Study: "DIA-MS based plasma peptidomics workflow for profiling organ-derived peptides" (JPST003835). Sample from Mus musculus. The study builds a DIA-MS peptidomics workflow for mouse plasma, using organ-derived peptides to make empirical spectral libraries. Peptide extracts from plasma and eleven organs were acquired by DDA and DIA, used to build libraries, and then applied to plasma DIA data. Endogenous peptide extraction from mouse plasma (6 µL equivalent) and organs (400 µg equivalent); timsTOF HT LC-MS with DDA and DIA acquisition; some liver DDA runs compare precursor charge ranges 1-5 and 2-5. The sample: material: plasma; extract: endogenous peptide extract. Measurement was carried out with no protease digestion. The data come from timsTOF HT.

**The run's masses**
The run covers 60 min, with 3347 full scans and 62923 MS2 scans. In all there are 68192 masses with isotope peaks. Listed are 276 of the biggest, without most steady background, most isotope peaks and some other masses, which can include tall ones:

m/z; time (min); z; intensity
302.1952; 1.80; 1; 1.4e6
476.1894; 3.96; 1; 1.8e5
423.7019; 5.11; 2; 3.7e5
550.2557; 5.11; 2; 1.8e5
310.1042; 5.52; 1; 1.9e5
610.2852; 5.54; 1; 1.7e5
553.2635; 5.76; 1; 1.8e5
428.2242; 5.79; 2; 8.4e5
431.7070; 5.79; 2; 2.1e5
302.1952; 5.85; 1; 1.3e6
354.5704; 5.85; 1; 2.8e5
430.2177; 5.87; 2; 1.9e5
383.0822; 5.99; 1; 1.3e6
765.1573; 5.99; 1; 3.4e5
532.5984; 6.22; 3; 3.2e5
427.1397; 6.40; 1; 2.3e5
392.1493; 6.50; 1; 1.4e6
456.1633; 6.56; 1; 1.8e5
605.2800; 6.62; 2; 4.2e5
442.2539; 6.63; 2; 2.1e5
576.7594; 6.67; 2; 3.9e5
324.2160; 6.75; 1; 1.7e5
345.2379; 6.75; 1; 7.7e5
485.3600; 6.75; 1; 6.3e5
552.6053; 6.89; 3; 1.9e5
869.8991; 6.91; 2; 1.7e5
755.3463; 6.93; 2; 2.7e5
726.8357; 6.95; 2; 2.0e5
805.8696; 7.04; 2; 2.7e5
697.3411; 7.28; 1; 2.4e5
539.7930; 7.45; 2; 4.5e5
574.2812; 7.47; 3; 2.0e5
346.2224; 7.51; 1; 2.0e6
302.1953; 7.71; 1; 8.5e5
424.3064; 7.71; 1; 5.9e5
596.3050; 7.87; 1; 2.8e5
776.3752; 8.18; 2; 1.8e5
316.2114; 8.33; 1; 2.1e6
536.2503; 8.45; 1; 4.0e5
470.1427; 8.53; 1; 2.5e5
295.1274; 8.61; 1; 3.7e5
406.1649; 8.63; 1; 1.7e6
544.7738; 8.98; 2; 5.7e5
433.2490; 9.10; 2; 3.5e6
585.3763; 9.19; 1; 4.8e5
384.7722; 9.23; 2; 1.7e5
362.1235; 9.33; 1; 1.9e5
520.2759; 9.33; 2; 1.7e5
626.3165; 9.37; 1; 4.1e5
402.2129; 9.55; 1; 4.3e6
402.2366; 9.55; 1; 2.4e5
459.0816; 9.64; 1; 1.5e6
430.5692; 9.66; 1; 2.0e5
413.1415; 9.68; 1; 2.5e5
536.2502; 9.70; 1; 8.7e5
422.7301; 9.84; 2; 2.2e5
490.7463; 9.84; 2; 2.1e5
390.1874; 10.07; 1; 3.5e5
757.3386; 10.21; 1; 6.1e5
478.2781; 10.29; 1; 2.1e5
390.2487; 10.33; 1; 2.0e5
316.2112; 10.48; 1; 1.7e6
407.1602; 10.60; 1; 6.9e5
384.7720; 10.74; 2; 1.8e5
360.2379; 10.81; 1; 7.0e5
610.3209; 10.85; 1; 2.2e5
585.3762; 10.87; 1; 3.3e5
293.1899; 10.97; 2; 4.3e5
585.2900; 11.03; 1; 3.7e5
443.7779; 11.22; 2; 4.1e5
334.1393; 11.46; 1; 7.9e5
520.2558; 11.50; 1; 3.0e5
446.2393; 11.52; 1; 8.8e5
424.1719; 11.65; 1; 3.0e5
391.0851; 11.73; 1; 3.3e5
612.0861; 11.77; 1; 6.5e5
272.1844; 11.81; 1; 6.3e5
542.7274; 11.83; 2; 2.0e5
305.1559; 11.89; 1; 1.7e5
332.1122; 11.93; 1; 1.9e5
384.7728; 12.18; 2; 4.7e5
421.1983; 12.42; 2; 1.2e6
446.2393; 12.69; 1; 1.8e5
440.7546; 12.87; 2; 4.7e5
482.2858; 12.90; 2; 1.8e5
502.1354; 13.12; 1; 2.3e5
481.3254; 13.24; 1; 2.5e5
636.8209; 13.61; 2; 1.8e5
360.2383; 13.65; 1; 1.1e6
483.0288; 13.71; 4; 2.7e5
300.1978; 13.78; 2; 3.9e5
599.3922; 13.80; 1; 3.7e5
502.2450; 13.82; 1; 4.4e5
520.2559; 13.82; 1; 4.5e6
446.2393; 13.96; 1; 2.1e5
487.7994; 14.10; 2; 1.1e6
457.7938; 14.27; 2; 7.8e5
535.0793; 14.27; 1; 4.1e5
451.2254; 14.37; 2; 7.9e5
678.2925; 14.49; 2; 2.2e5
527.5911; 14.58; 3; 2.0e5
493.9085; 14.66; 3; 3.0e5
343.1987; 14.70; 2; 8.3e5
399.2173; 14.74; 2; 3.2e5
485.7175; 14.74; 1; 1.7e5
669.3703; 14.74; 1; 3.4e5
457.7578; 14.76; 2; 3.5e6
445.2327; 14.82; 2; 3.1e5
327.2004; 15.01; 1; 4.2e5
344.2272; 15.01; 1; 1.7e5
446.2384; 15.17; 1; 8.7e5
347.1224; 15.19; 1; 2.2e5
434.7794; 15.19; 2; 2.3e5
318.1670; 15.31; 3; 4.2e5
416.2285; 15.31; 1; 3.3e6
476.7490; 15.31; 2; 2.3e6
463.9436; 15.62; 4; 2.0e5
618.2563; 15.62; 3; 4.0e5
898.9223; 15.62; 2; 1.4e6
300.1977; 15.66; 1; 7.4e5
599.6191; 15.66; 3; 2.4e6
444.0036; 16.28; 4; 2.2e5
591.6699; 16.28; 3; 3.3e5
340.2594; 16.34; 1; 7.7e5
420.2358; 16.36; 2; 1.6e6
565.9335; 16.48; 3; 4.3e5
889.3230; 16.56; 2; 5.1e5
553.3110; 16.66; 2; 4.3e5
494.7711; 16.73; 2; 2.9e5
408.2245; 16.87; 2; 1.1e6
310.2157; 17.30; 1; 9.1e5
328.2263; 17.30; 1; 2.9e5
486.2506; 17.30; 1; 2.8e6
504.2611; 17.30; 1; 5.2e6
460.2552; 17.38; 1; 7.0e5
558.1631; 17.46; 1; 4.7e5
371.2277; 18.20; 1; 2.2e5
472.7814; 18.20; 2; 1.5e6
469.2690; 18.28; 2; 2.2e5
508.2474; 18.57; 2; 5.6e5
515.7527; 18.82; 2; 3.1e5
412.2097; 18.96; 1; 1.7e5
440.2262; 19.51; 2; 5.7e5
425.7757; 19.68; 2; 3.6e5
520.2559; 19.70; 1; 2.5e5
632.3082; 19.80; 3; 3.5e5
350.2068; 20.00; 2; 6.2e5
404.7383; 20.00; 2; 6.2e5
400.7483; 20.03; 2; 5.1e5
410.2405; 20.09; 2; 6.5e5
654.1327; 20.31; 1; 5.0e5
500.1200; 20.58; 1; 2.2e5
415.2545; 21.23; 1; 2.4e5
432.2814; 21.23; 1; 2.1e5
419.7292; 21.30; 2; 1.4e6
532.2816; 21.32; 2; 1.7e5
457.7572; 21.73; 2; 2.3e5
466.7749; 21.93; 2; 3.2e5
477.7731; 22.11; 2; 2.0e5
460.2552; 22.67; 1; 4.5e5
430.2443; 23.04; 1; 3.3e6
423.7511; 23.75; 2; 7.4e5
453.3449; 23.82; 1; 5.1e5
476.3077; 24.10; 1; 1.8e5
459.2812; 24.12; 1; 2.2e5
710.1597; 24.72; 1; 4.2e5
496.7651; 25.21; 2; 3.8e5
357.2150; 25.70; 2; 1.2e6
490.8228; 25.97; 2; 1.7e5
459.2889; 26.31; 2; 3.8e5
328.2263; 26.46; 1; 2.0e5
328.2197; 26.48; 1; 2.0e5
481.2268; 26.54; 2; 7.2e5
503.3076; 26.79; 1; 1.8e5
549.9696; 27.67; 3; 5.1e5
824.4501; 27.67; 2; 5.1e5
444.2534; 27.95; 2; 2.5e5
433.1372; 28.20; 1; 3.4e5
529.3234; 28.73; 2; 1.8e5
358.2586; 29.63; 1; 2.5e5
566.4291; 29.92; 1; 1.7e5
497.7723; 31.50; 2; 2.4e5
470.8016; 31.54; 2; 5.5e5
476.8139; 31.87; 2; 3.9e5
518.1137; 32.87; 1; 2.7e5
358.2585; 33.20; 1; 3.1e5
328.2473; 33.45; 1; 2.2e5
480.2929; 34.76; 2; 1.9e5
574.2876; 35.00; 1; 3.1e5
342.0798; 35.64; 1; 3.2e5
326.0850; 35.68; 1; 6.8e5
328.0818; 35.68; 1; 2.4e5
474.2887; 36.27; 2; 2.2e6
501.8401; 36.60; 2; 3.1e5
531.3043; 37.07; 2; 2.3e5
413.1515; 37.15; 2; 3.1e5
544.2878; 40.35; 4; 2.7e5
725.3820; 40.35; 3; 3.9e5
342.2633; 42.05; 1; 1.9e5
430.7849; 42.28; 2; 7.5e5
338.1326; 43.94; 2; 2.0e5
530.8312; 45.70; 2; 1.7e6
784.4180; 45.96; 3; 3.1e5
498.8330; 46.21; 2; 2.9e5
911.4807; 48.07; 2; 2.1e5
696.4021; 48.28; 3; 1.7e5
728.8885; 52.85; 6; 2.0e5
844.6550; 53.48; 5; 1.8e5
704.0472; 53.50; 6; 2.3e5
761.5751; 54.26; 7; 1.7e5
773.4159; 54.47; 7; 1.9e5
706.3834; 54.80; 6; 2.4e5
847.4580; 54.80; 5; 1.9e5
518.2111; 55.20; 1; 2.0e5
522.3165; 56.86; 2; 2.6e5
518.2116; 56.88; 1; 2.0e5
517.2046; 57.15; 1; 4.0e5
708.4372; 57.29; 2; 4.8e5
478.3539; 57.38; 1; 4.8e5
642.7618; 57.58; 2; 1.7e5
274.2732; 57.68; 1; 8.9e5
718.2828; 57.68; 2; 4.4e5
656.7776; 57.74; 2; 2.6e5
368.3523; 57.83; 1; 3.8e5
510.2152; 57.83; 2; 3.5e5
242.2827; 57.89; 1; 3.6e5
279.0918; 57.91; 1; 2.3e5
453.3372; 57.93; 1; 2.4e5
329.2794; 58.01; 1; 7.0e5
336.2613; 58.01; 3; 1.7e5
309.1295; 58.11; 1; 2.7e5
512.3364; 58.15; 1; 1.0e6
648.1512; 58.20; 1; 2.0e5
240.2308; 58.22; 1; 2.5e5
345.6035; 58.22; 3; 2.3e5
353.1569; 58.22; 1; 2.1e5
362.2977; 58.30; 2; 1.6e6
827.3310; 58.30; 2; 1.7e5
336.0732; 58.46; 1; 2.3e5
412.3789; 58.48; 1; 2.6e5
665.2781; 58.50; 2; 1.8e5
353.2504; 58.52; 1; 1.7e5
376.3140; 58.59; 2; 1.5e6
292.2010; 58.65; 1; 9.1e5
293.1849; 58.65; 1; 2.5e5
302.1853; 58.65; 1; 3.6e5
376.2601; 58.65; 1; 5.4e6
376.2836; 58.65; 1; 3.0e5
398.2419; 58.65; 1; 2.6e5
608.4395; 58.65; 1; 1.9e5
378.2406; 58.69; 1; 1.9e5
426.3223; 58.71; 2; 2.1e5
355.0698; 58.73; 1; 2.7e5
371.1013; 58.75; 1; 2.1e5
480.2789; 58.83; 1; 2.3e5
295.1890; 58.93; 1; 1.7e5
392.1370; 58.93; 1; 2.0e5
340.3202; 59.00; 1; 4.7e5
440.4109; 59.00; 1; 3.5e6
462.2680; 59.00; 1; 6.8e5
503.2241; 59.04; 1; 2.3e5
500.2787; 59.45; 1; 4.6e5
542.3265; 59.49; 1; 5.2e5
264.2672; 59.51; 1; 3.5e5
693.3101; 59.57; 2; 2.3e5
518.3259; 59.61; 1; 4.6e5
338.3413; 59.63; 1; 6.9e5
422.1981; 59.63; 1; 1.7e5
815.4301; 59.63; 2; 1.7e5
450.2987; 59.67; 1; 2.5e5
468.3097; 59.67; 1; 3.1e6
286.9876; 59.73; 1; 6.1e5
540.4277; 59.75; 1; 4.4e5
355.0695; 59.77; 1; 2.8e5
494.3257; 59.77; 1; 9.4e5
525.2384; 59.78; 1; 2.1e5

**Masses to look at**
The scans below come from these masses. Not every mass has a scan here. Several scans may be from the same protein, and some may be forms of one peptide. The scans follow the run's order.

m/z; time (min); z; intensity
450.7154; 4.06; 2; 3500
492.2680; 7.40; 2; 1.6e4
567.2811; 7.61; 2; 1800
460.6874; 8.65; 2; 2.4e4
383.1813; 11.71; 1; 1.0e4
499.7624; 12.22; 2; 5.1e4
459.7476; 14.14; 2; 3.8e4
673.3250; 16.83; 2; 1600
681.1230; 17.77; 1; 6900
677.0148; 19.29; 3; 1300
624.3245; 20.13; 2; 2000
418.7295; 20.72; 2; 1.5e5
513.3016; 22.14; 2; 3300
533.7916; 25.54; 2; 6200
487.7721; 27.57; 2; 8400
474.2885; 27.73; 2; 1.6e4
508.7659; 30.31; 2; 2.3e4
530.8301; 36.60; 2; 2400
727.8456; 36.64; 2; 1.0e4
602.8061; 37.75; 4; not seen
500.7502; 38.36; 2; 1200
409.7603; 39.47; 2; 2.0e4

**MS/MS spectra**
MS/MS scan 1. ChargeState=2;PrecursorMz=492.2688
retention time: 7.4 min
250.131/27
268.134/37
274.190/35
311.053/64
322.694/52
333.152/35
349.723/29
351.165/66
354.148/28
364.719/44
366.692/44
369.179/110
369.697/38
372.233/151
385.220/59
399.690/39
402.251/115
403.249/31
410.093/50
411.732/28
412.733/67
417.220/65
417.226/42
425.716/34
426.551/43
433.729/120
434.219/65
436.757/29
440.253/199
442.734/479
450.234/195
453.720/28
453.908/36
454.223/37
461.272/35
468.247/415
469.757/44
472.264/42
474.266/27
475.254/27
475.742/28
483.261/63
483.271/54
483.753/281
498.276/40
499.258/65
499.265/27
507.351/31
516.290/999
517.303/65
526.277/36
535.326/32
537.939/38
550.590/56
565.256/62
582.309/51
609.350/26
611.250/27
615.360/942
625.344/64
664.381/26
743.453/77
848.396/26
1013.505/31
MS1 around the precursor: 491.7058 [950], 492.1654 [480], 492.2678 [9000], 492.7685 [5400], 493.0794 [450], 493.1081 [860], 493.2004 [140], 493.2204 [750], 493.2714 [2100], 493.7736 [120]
Leading candidate: [Gln->pyro-Glu]-QEKVNQRV (very strong, 99%)
Annotated peaks: 250.131 y4-NH3²⁺; 274.190 y2; 351.165 b3-H2O; 369.179 b3; 372.233 y6²⁺; 385.220 y3-NH3; 402.251 y3; 433.729 b7²⁺; 436.757 y7²⁺; 440.253 a4; 450.234 b4-H2O; 468.247 b4; 483.261 precursor-H2O²⁺; 483.753 precursor-NH3²⁺; 499.265 y4-NH3; 516.290 y4; 565.256 b5-NH3; 615.360 y5; 743.453 y6

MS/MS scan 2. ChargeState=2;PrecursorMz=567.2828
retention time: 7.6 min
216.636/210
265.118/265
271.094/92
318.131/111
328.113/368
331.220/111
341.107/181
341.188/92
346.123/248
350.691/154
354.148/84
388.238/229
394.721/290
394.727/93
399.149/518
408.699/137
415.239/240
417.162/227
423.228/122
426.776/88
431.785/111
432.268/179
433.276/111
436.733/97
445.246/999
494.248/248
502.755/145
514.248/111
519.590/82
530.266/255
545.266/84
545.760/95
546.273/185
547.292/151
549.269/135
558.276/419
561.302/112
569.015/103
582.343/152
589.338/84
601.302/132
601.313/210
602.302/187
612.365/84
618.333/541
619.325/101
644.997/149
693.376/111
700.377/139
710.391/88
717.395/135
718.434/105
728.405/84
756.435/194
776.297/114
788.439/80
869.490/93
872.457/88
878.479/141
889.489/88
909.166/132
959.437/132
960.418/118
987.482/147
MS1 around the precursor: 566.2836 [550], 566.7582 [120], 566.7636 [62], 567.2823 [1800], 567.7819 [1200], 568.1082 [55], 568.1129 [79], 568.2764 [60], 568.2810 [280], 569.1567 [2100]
Leading candidate: [Acetyl]-SDTAVADTRR (very strong, 99%)
Annotated peaks: 318.131 a3; 328.113 b3-H2O; 331.220 y2; 346.123 b3; 350.691 y6-NH3²⁺; 394.721 y7²⁺; 399.149 b4-H2O; 415.239 y3-NH3; 417.162 b4; 432.268 y3; 436.733 y8-NH3²⁺; 445.246 y8²⁺; 494.248 y9-NH3²⁺; 502.755 y9²⁺; 530.266 y4-NH3; 547.292 y4; 558.276 precursor-H2O²⁺; 601.302 y5-NH3; 618.333 y5; 700.377 y6-NH3; 717.395 y6; 788.439 y7; 872.457 y8-NH3; 889.489 y8; 959.437 b9; 987.482 y9-NH3

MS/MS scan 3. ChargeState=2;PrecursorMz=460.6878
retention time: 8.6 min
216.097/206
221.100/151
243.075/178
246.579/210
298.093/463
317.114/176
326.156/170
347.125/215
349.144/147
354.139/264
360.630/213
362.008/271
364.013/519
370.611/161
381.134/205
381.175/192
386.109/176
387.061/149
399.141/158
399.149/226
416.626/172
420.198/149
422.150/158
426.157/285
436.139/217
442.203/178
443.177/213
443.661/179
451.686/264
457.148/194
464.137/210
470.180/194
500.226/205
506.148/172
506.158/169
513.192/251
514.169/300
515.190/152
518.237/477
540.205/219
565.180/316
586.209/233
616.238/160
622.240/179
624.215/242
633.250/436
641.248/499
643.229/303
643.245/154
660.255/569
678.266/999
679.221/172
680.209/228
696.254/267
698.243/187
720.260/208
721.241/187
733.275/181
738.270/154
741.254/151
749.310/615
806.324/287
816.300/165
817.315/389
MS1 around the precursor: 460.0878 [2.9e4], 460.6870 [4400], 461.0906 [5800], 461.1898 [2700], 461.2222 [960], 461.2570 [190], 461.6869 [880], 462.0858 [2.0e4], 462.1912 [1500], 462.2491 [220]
Leading candidate: NGAGCHTNF (very strong, 99%)
Annotated peaks: 381.175 y3; 386.109 b5-NH3; 451.686 precursor-H2O²⁺; 500.226 y4-H2O; 518.237 y4; 540.205 b6; 624.215 b7-NH3; 641.248 b7; 660.255 y6-H2O; 678.266 y6; 738.270 b8-NH3; 749.310 y7; 806.324 y8

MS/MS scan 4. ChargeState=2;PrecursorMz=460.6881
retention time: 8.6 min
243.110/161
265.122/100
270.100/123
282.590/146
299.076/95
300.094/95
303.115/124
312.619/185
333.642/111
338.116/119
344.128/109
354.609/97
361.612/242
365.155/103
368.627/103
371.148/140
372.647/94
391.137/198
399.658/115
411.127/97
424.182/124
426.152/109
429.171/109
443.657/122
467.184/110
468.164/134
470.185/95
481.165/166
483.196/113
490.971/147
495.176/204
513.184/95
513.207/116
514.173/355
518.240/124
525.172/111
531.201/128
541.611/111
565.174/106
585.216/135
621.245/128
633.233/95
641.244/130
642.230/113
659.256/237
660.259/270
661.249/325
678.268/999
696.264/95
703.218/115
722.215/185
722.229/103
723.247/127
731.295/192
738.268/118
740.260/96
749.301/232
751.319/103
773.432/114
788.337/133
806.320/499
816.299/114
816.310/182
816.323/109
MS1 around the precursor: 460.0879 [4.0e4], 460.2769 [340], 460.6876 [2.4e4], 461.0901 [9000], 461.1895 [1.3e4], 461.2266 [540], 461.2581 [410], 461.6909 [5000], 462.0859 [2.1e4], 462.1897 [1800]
Same precursor as scan 3 and at about the same time. Shared peaks include scan 3's b7, y4, y6, y7 and y8.
Leading candidate: NGAGCHTNF (very strong, 99%)
Annotated peaks: 243.110 b3; 312.619 b7-NH3²⁺; 518.240 y4; 621.245 y5; 641.244 b7; 660.259 y6-H2O; 661.249 y6-NH3; 678.268 y6; 731.295 y7-H2O; 738.268 b8-NH3; 749.301 y7; 806.320 y8

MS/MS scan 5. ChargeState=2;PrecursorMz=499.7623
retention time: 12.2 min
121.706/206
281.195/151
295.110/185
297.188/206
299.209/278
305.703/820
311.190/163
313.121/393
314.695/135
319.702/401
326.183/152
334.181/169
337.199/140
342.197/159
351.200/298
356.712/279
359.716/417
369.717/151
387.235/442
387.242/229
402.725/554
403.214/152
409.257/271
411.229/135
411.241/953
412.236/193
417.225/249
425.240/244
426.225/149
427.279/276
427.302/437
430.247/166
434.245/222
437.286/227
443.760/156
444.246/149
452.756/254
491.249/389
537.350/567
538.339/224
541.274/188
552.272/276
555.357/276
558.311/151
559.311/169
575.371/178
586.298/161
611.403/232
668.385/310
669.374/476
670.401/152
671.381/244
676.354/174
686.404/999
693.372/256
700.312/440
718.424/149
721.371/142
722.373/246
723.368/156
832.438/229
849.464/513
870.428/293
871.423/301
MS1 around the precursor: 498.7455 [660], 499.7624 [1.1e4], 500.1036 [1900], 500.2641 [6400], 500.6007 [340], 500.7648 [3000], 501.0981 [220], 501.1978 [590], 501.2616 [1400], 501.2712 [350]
Leading candidate: KGIKQMYM (very strong, 99%)
Annotated peaks: 281.195 b3-H2O; 295.110 y2-H2O; 299.209 b3; 313.121 y2; 425.240 b7²⁺; 427.302 b4; 491.249 precursor-NH3²⁺; 537.350 b5-H2O; 538.339 b5-NH3; 555.357 b5; 668.385 b6-H2O; 669.374 b6-NH3; 686.404 b6; 700.312 y5; 832.438 b7-NH3; 849.464 b7; 870.428 y7

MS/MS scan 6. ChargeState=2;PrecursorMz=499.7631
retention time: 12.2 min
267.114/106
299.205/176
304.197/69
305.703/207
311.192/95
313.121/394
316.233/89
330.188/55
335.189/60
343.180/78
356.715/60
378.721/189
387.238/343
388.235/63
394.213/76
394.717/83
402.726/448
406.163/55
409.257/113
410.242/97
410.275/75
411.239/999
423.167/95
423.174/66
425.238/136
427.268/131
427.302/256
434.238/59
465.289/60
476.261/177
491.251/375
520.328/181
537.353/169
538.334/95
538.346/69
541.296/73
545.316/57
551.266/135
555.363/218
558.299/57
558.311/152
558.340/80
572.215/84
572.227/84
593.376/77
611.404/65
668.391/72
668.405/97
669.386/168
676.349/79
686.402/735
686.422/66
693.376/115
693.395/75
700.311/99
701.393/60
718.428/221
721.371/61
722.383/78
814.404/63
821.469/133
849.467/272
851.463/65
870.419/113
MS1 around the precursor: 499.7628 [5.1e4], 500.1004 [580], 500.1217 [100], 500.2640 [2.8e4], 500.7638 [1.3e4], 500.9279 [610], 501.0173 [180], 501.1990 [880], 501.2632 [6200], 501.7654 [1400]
Same precursor as scan 5 and at about the same time. Recurring here: scan 5's b4, b5, b6, b7, b7²⁺, y2, y5 and y7.
Leading candidate: KGIKQMYM (very strong, 99%)
Annotated peaks: 299.205 b3; 313.121 y2; 335.189 b6-NH3²⁺; 410.275 b4-NH3; 423.167 internal-QMY; 425.238 b7²⁺; 427.268 internal-GIKQ; 427.302 b4; 491.251 precursor-NH3²⁺; 537.353 b5-H2O; 538.334 b5-NH3; 551.266 internal-KQMY; 555.363 b5; 572.215 y4; 668.391 b6-H2O; 669.386 b6-NH3; 686.402 b6; 700.311 y5; 821.469 a7; 849.467 b7; 870.419 y7

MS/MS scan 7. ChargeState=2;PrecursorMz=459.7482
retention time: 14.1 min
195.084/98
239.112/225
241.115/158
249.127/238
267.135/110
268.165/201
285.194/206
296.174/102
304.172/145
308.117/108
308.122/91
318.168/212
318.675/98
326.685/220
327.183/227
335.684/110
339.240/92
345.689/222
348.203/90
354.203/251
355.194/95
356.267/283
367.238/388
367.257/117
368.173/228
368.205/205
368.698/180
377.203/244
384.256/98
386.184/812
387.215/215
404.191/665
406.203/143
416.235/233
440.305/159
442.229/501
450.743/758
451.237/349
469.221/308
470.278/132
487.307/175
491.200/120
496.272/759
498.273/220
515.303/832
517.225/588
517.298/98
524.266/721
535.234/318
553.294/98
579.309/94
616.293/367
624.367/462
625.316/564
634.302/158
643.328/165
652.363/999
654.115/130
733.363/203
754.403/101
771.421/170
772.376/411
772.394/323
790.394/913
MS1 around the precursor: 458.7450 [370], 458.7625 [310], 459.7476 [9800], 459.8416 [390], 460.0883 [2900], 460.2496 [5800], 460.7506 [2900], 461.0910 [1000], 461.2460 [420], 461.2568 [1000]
Leading candidate: KGVVMHTF (very strong, 99%)
Annotated peaks: 249.127 y2-H2O; 267.135 y2; 268.165 b3-NH3; 285.194 b3; 318.168 b6-NH3²⁺; 326.685 b6²⁺; 356.267 a4; 367.238 b4-NH3; 368.173 internal-VMH; 368.205 b7-H2O²⁺; 368.698 b7-NH3²⁺; 377.203 b7²⁺; 384.256 b4; 386.184 y3-H2O; 404.191 y3; 450.743 precursor-H2O²⁺; 451.237 precursor-NH3²⁺; 469.221 internal-VMHT; 487.307 a5; 498.273 b5-NH3; 515.303 b5; 517.225 y4-H2O; 535.234 y4; 616.293 y5-H2O; 624.367 a6; 634.302 y5; 652.363 b6; 733.363 y6; 772.376 y7-H2O; 790.394 y7

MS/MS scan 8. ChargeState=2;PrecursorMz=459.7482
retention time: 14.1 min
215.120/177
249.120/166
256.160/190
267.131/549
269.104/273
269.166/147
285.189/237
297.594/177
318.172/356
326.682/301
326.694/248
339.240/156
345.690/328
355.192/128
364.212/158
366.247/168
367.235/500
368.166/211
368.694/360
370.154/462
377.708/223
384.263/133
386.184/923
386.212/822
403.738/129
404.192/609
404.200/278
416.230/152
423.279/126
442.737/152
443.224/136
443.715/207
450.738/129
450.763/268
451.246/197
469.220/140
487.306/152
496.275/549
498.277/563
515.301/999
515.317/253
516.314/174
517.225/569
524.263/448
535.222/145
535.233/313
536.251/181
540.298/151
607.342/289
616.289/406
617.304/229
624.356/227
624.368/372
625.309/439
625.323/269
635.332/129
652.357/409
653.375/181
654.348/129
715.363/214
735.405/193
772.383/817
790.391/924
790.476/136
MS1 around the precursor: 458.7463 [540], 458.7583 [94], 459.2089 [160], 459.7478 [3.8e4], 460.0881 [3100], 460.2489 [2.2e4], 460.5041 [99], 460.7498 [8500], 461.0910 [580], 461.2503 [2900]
Same precursor as scan 7 and at about the same time. The peaks in common include that scan's b4, b5, b6, b6²⁺, y2, y3, y4 and y7.
Leading candidate: KGVVMHTF (very strong, 99%)
Annotated peaks: 249.120 y2-H2O; 267.131 y2; 285.189 b3; 318.172 b6-NH3²⁺; 326.682 b6²⁺; 366.247 b4-H2O; 367.235 b4-NH3; 368.694 b7-NH3²⁺; 370.154 internal-MHT; 384.263 b4; 386.184 y3-H2O; 404.192 y3; 450.738 precursor-H2O²⁺; 469.220 internal-VMHT; 487.306 a5; 498.277 b5-NH3; 515.301 b5; 517.225 y4-H2O; 535.233 y4; 616.289 y5-H2O; 624.368 a6; 635.332 b6-NH3; 652.357 b6; 715.363 y6-H2O; 735.405 b7-H2O; 772.383 y7-H2O; 790.391 y7

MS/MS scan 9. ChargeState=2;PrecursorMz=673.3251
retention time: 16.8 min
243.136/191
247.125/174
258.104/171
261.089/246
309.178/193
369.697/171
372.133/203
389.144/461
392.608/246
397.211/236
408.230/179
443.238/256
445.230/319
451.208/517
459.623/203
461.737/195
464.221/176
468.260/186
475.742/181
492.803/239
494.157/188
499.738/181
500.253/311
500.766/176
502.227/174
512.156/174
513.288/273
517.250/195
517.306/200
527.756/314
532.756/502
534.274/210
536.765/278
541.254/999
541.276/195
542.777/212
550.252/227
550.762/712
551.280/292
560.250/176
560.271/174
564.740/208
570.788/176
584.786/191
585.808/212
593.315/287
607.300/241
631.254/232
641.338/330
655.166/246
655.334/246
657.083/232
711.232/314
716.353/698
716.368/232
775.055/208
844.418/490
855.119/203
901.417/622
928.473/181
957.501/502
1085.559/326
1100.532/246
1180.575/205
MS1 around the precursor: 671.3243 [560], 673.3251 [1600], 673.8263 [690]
Leading candidate: MEQLQRDPTLD (very strong, 99%)
Annotated peaks: 247.125 y2; 261.089 b2; 389.144 b3; 445.230 y4; 451.208 b7²⁺; 499.738 b8²⁺; 502.227 b4; 534.274 y9-H2O²⁺; 541.254 b9-H2O²⁺; 550.252 b9²⁺; 560.250 y5; 716.353 y6; 844.418 y7; 901.417 b7; 957.501 y8; 1085.559 y9

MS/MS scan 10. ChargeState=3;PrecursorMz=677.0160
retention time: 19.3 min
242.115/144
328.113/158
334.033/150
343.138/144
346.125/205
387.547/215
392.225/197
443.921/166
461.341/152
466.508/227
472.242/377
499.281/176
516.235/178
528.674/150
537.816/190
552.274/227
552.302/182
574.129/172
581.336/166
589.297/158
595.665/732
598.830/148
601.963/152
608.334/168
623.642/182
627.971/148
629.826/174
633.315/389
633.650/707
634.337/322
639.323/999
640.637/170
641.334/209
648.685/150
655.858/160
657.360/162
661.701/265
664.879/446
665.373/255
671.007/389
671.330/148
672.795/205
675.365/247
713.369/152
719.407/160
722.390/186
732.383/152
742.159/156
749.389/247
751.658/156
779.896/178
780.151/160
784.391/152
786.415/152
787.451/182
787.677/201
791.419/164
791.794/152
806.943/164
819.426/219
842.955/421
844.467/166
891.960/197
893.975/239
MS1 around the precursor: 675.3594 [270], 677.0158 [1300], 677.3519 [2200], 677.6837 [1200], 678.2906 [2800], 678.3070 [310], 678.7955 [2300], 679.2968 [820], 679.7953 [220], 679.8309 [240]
Leading candidate: [Acetyl]-SDTAVADTRRLNSKPQDL (strong, 90%)
Annotated peaks: 328.113 b3-H2O; 346.125 b3; 472.242 y4; 516.235 b5; 655.858 y11-NH3²⁺; 671.007 precursor-H2O³⁺; 784.391 y7-NH3; 806.943 y14²⁺; 891.960 b16²⁺

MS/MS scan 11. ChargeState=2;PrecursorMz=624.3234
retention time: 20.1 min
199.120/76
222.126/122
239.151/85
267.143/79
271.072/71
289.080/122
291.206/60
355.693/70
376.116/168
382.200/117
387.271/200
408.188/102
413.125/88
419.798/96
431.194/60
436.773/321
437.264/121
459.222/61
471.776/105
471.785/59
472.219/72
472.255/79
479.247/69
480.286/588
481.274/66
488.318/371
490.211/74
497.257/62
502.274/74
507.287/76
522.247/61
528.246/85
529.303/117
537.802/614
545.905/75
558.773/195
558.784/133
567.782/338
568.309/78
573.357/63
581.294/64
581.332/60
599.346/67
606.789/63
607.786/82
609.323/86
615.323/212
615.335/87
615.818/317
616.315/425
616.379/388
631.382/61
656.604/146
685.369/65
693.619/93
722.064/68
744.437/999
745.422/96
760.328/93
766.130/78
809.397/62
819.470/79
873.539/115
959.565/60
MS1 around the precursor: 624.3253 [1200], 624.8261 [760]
Leading candidate: [Acetyl]-MDSKQQTVRL (very strong, 99%)
Annotated peaks: 271.072 b2-H2O; 289.080 b2; 376.116 b3; 387.271 y3; 431.194 b7²⁺; 436.773 y7²⁺; 459.222 internal-DSKQ; 471.776 y8-NH3²⁺; 472.219 b8-NH3²⁺; 472.255 internal-SKQQ; 480.286 y8²⁺; 488.318 y4; 537.802 y9²⁺; 558.773 b9²⁺; 599.346 y5-NH3; 615.323 precursor-H2O²⁺; 615.818 precursor-NH3²⁺; 616.315 precursor-NH3²⁺+i; 616.379 y5; 744.437 y6; 760.328 b6; 959.565 y8

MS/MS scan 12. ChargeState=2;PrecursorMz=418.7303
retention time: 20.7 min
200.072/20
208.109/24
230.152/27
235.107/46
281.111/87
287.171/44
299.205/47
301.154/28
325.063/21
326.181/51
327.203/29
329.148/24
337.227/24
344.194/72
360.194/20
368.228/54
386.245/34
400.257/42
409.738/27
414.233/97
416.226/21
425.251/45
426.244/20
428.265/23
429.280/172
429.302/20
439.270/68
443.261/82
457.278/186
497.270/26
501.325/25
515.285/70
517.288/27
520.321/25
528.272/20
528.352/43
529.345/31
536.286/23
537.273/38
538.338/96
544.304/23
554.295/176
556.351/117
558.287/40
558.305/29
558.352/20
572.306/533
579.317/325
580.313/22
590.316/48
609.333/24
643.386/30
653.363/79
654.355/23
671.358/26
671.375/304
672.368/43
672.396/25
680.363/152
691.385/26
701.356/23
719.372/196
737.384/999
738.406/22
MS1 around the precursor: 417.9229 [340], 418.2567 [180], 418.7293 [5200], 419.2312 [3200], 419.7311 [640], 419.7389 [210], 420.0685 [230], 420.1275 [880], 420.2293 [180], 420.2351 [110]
Leading candidate: VGTKGLDF (very strong, 99%)
Annotated peaks: 230.152 a3; 281.111 y2; 287.171 internal-GTK; 344.194 internal-GTKG; 360.194 y7-H2O²⁺; 368.228 b4-H2O; 386.245 b4; 400.257 internal-TKGL; 414.233 internal-KGLD; 425.251 b5-H2O; 443.261 b5; 528.352 a6; 538.338 b6-H2O; 556.351 b6; 579.317 y5; 653.363 b7-H2O; 654.355 b7-NH3; 671.375 b7; 680.363 y6; 719.372 y7-H2O; 737.384 y7

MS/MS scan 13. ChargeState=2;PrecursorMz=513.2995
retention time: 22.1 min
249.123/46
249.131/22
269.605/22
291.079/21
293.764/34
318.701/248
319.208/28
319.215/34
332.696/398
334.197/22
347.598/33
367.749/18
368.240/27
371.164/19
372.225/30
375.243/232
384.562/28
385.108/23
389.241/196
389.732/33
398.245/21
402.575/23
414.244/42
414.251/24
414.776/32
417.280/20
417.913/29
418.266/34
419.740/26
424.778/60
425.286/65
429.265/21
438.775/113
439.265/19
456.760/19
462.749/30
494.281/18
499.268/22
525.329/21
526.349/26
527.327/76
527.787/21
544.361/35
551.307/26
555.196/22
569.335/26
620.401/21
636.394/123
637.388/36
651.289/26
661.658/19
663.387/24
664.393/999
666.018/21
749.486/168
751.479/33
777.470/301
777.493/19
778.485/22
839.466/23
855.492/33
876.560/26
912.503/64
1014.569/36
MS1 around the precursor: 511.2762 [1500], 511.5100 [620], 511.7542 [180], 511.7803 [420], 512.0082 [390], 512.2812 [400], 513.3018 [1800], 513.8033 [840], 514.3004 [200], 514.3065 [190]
Leading candidate: IGSRIHIVM (very strong, 99%)
Annotated peaks: 249.123 y2; 332.696 b6²⁺; 389.241 b7²⁺; 414.244 b4; 419.740 y7-NH3²⁺; 438.775 b8²⁺; 456.760 y8²⁺; 494.281 internal-SRIH; 499.268 y4; 527.327 b5; 636.394 a6; 664.393 b6; 777.470 b7; 855.492 y7; 912.503 y8

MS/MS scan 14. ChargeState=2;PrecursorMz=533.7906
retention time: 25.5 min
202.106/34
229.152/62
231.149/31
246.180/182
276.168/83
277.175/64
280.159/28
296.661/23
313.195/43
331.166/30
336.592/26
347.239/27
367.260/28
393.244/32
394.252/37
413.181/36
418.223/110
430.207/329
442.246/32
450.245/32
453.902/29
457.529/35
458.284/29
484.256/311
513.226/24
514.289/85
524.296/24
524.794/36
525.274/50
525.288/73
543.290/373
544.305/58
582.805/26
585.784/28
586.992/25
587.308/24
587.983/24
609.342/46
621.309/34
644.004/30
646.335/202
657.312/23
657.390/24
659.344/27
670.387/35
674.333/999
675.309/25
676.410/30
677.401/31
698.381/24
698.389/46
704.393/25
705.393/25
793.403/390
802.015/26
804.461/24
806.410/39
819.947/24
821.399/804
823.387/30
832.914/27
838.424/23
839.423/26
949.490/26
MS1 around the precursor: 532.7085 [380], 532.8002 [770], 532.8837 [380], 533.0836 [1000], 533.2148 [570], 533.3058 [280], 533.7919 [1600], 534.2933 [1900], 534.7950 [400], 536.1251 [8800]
Leading candidate: RGTDLMFKV (very strong, 99%)
Annotated peaks: 229.152 y2-NH3; 246.180 y2; 393.244 y3; 413.181 b4-NH3; 418.223 y7-H2O²⁺; 430.207 b4; 524.296 y4; 524.794 precursor-H2O²⁺; 525.274 precursor-NH3²⁺; 543.290 b5; 646.335 a6; 657.312 b6-NH3; 674.333 b6; 793.403 a7; 821.399 b7; 949.490 b8

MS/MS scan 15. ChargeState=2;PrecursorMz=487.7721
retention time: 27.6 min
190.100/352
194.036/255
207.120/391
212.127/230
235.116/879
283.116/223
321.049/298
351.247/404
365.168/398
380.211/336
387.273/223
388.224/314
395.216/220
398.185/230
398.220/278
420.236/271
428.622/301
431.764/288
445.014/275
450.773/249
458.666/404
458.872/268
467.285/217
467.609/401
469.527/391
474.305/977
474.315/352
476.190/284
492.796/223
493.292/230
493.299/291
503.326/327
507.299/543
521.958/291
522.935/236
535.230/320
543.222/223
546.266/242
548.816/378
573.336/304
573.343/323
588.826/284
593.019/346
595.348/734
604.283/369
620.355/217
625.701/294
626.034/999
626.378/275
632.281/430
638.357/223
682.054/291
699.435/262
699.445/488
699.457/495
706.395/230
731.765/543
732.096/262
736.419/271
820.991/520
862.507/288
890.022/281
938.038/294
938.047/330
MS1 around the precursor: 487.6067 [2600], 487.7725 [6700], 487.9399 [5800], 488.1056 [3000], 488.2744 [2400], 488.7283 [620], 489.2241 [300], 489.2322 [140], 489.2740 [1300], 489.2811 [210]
Leading candidate: unidentified

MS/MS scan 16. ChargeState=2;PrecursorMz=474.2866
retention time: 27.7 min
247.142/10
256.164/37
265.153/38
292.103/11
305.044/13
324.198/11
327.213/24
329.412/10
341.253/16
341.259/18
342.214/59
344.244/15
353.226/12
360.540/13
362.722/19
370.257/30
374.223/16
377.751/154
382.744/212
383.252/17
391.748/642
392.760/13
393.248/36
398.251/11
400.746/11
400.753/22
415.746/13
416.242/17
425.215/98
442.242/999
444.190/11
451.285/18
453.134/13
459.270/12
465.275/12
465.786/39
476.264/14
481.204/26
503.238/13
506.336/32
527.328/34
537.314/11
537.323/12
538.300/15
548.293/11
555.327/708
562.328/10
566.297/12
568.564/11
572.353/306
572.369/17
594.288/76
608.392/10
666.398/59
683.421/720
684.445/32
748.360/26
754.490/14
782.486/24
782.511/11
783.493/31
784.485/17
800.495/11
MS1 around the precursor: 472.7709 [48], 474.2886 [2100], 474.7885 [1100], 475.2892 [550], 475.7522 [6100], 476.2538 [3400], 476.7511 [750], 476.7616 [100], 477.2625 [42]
Leading candidate: RGIDIKVF (very strong, 99%)
Annotated peaks: 247.142 y2-H2O; 265.153 y2; 327.213 b3; 341.253 internal-IKV; 342.214 b6²⁺; 382.744 b7-H2O²⁺; 391.748 b7²⁺; 393.248 y3; 425.215 b4-NH3; 442.242 b4; 465.275 precursor-H2O²⁺; 506.336 y4; 527.328 a5; 537.314 b5-H2O; 538.300 b5-NH3; 555.327 b5; 666.398 b6-NH3; 683.421 b6; 754.490 a7; 782.486 b7

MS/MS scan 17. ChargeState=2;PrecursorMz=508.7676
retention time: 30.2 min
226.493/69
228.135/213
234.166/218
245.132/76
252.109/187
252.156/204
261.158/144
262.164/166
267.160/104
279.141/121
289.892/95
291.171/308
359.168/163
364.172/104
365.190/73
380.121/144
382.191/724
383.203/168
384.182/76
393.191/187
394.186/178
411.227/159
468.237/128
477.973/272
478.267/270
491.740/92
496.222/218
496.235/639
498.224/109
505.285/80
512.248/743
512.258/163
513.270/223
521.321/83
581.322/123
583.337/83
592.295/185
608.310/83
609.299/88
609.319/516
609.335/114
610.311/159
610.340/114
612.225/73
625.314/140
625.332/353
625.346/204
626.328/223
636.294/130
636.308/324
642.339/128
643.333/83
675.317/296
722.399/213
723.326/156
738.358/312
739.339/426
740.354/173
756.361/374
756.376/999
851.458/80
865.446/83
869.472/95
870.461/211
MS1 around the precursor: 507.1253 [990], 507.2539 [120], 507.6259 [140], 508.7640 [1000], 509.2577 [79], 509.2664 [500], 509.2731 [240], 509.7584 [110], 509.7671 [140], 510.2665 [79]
Leading candidate: FIMIHNLE (very strong, 99%)
Annotated peaks: 261.158 b2; 382.191 internal-MIH; 496.235 internal-MIHN; 505.285 b4; 512.248 y4; 608.310 y5-NH3; 625.332 y5; 642.339 b5; 738.358 y6-H2O; 739.339 y6-NH3; 851.458 b7-H2O; 869.472 b7

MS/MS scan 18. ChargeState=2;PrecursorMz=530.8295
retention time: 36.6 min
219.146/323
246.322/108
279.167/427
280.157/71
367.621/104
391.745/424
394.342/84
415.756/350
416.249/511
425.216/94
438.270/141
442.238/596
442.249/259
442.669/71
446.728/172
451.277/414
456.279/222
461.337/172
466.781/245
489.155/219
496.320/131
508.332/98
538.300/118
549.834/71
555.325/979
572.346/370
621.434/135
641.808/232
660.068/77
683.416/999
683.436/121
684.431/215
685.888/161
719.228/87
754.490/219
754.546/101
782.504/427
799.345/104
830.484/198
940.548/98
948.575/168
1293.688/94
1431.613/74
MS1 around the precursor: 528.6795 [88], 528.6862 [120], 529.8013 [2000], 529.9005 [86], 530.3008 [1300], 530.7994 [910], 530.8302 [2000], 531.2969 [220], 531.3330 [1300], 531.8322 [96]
Compared with scan 16, this peptide measures about 113.09 Da heavier. Recurring here: that scan's b4, b5, b6 and b7²⁺.
Leading candidate: RGIDIKVFL (strong, 95%)
Annotated peaks: 279.167 y2; 391.745 b7²⁺; 415.756 y7-NH3²⁺; 425.216 b4-NH3; 442.238 b4; 456.279 b8-H2O²⁺; 538.300 b5-NH3; 555.325 b5; 683.416 b6; 830.484 y7-NH3

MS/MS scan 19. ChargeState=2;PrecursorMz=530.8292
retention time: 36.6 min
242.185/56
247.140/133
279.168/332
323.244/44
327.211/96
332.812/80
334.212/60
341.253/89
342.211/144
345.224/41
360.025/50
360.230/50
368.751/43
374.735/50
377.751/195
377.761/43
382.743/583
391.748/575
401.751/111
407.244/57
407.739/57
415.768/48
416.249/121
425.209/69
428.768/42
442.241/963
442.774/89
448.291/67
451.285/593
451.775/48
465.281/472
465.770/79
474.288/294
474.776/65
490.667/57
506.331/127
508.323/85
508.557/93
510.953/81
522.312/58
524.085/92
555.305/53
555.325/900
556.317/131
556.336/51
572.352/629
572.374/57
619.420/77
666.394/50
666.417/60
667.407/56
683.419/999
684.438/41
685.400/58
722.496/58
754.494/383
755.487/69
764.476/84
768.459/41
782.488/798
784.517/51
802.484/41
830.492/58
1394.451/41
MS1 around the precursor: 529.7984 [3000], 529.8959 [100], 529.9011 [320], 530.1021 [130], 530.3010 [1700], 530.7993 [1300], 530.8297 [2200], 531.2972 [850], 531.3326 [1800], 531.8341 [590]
The same precursor as scan 18 and at about the same time. The peaks in common include that scan's b4, b5, b6, b7²⁺ and y2.
Leading candidate: RGIDIKVFL (very strong, 99%)
Annotated peaks: 242.185 internal-IK; 279.168 y2; 327.211 b3; 341.253 internal-IKV; 342.211 b6²⁺; 360.230 y3-H2O; 382.743 b7-H2O²⁺; 391.748 b7²⁺; 425.209 b4-NH3; 442.241 b4; 465.281 b8²⁺; 506.331 y4; 522.312 precursor-NH3²⁺; 555.325 b5; 619.420 y5; 666.394 b6-NH3; 683.419 b6; 754.494 a7; 764.476 b7-H2O; 782.488 b7; 830.492 y7-NH3

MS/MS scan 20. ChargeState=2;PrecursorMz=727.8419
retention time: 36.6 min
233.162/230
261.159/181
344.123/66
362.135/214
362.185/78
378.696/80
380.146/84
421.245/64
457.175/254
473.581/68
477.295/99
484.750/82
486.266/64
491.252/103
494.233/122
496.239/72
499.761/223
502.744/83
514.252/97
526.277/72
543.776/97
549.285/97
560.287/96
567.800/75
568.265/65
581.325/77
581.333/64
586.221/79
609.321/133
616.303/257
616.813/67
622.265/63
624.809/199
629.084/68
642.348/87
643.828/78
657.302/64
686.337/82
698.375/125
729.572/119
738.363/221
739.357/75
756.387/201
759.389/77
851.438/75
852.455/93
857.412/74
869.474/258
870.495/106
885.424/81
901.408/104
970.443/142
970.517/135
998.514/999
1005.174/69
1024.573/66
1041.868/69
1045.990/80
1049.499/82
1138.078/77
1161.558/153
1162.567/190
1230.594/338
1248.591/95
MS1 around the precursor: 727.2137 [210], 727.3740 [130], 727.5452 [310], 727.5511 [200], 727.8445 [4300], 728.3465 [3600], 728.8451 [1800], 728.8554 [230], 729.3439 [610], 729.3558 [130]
Relative to scan 17, this peptide measures about 438.15 Da heavier. Recurring here: scan 17's b2, b5 and b7.
Leading candidate: FIMIHNLEYSMG (strong, 95%)
Annotated peaks: 233.162 a2; 261.159 b2; 362.135 internal-EYS-H2O; 378.696 b6²⁺; 380.146 internal-EYS; 457.175 y4; 491.252 b8-NH3²⁺; 494.233 internal-HNLE; 499.761 b8²⁺; 586.221 y5; 616.303 b10-NH3²⁺; 624.809 b10²⁺; 642.348 b5; 738.363 b6-H2O; 739.357 b6-NH3; 756.387 b6; 852.455 b7-NH3; 869.474 b7; 970.517 a8; 998.514 b8; 1161.558 b9; 1162.567 b9+i; 1230.594 b10-H2O; 1248.591 b10

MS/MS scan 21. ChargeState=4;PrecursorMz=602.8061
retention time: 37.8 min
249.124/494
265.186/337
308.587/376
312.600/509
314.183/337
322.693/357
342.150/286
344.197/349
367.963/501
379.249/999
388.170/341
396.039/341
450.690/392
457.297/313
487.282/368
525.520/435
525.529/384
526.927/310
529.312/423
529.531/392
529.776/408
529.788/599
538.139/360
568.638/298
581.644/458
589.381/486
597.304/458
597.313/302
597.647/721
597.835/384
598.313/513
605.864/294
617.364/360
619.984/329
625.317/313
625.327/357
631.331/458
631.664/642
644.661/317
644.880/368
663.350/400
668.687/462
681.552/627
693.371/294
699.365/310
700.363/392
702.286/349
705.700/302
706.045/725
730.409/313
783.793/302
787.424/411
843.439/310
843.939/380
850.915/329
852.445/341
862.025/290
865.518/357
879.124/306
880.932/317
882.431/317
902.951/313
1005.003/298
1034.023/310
Leading candidate: EFQLTSEDMKVLDDLNKNIR (weak, 45%) or TSYNQKFKGKATMTVDKSSSTV (very weak, 15%)
Different peptides fit this precursor.
Annotated peaks (top candidate): 249.124 a2; 314.183 y5-NH3²⁺; 322.693 y5²⁺; 597.313 y15³⁺; 598.313 precursor-H2O⁴⁺; 668.687 y17³⁺; 787.424 y13²⁺; 843.439 y14-NH3²⁺; 843.939 y14-NH3²⁺+i

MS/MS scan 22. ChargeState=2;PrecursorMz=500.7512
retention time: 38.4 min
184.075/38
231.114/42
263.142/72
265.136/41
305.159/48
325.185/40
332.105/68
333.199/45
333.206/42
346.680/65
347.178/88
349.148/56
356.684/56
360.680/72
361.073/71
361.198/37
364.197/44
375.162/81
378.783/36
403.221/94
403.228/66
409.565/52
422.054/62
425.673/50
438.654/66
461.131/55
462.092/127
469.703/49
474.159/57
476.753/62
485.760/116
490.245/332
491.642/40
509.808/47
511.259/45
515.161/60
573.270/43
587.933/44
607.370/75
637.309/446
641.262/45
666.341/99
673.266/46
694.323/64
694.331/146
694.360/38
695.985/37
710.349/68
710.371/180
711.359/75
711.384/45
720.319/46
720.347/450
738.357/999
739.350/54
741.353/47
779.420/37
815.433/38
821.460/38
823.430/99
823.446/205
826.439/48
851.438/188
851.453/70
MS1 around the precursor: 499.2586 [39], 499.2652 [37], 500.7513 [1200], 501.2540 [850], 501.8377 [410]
Leading candidate: RGFEFTLM (very strong, 99%)
Annotated peaks: 263.142 y2; 333.206 a3; 360.680 b6-H2O²⁺; 361.198 b3; 490.245 b4; 511.259 y4; 637.309 b5; 720.347 b6-H2O; 738.357 b6; 823.446 a7; 851.438 b7

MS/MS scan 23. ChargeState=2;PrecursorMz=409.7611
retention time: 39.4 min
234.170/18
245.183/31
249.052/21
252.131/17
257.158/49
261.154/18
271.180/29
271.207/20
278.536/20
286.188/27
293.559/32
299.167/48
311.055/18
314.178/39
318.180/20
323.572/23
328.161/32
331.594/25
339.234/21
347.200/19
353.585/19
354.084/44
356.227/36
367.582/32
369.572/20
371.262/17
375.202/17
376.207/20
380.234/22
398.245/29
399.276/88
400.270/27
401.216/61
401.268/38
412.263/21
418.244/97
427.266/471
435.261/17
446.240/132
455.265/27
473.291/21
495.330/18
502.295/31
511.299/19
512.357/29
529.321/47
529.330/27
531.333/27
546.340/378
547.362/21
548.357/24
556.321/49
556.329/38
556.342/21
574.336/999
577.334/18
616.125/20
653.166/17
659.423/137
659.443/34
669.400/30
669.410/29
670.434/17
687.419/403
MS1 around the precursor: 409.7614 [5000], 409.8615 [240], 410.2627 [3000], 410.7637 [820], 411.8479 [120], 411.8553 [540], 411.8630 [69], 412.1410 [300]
Leading candidate: KGAGLFLL (weak, 40%) or IKNAFIL (very weak, 35%) or QKVAFLL (very weak, 15%)
Different peptides fit this precursor.
Annotated peaks (top candidate): 245.183 y2; 257.158 b3; 286.188 a4; 299.167 internal-GAGL; 314.178 b4; 318.180 internal-GLF; 427.266 b5; 546.340 a6; 556.321 b6-H2O; 574.336 b6; 659.423 a7; 669.410 b7-H2O; 687.419 b7

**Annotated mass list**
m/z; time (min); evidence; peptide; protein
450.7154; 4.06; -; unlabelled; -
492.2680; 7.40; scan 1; [Gln->pyro-Glu]-QEKVNQRV; C8a
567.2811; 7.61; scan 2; [Acetyl]-SDTAVADTRR; Snx12
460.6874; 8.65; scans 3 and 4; NGAGCHTNF; Glul
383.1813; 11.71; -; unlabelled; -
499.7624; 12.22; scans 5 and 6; KGIKQMYM; Glul
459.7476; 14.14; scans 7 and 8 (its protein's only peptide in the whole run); KGVVMHTF; Wdr82 (rests on one peptide)
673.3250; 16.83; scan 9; MEQLQRDPTLD; Ctss
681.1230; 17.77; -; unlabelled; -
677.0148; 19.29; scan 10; [Acetyl]-SDTAVADTRRLNSKPQDL; Snx12
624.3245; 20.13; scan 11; [Acetyl]-MDSKQQTVRL; Akr1c6
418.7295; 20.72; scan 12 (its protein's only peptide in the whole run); VGTKGLDF; Dctn2 (rests on one peptide)
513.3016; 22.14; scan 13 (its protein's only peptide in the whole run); IGSRIHIVM; Lsm5 (rests on one peptide)
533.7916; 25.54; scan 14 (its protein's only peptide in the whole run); RGTDLMFKV; Nacc2 (rests on one peptide)
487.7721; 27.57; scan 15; unlabelled; -
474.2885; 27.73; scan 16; RGIDIKVF; Itprid2
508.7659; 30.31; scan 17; FIMIHNLE; Ctss
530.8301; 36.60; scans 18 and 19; RGIDIKVFL; Itprid2
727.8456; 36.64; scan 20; FIMIHNLEYSMG; Ctss
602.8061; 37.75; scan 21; EFQLTSEDMKVLDDLNKNIR (only a guess); Akr1c6, if the peptide is right
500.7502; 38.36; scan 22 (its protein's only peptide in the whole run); RGFEFTLM; Septin7 (rests on one peptide)
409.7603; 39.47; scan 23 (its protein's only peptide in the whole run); KGAGLFLL (only a guess); Aarsd1, if the peptide is right (rests on one peptide)

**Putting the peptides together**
- Scans 2 and 10: 2 peptides of Sorting nexin-12 (Snx12, O70493). These scans cover residues 2-19 of its 165 residues.
- Scans 3, 4, 5 and 6: 2 peptides of Glutamine synthetase (Glul, P15105). These scans cover residues 11-18 and 248-256 of its 373 residues.
- Scans 9, 17 and 20: 3 peptides of Cathepsin S (Ctss, O70370). These scans cover residues 23-33 and 66-77 of its 340 residues.
- Scans 16, 18 and 19: 2 peptides of Protein ITPRID2 (Itprid2, Q922B9). These scans cover residues 210-218 of its 1252 residues.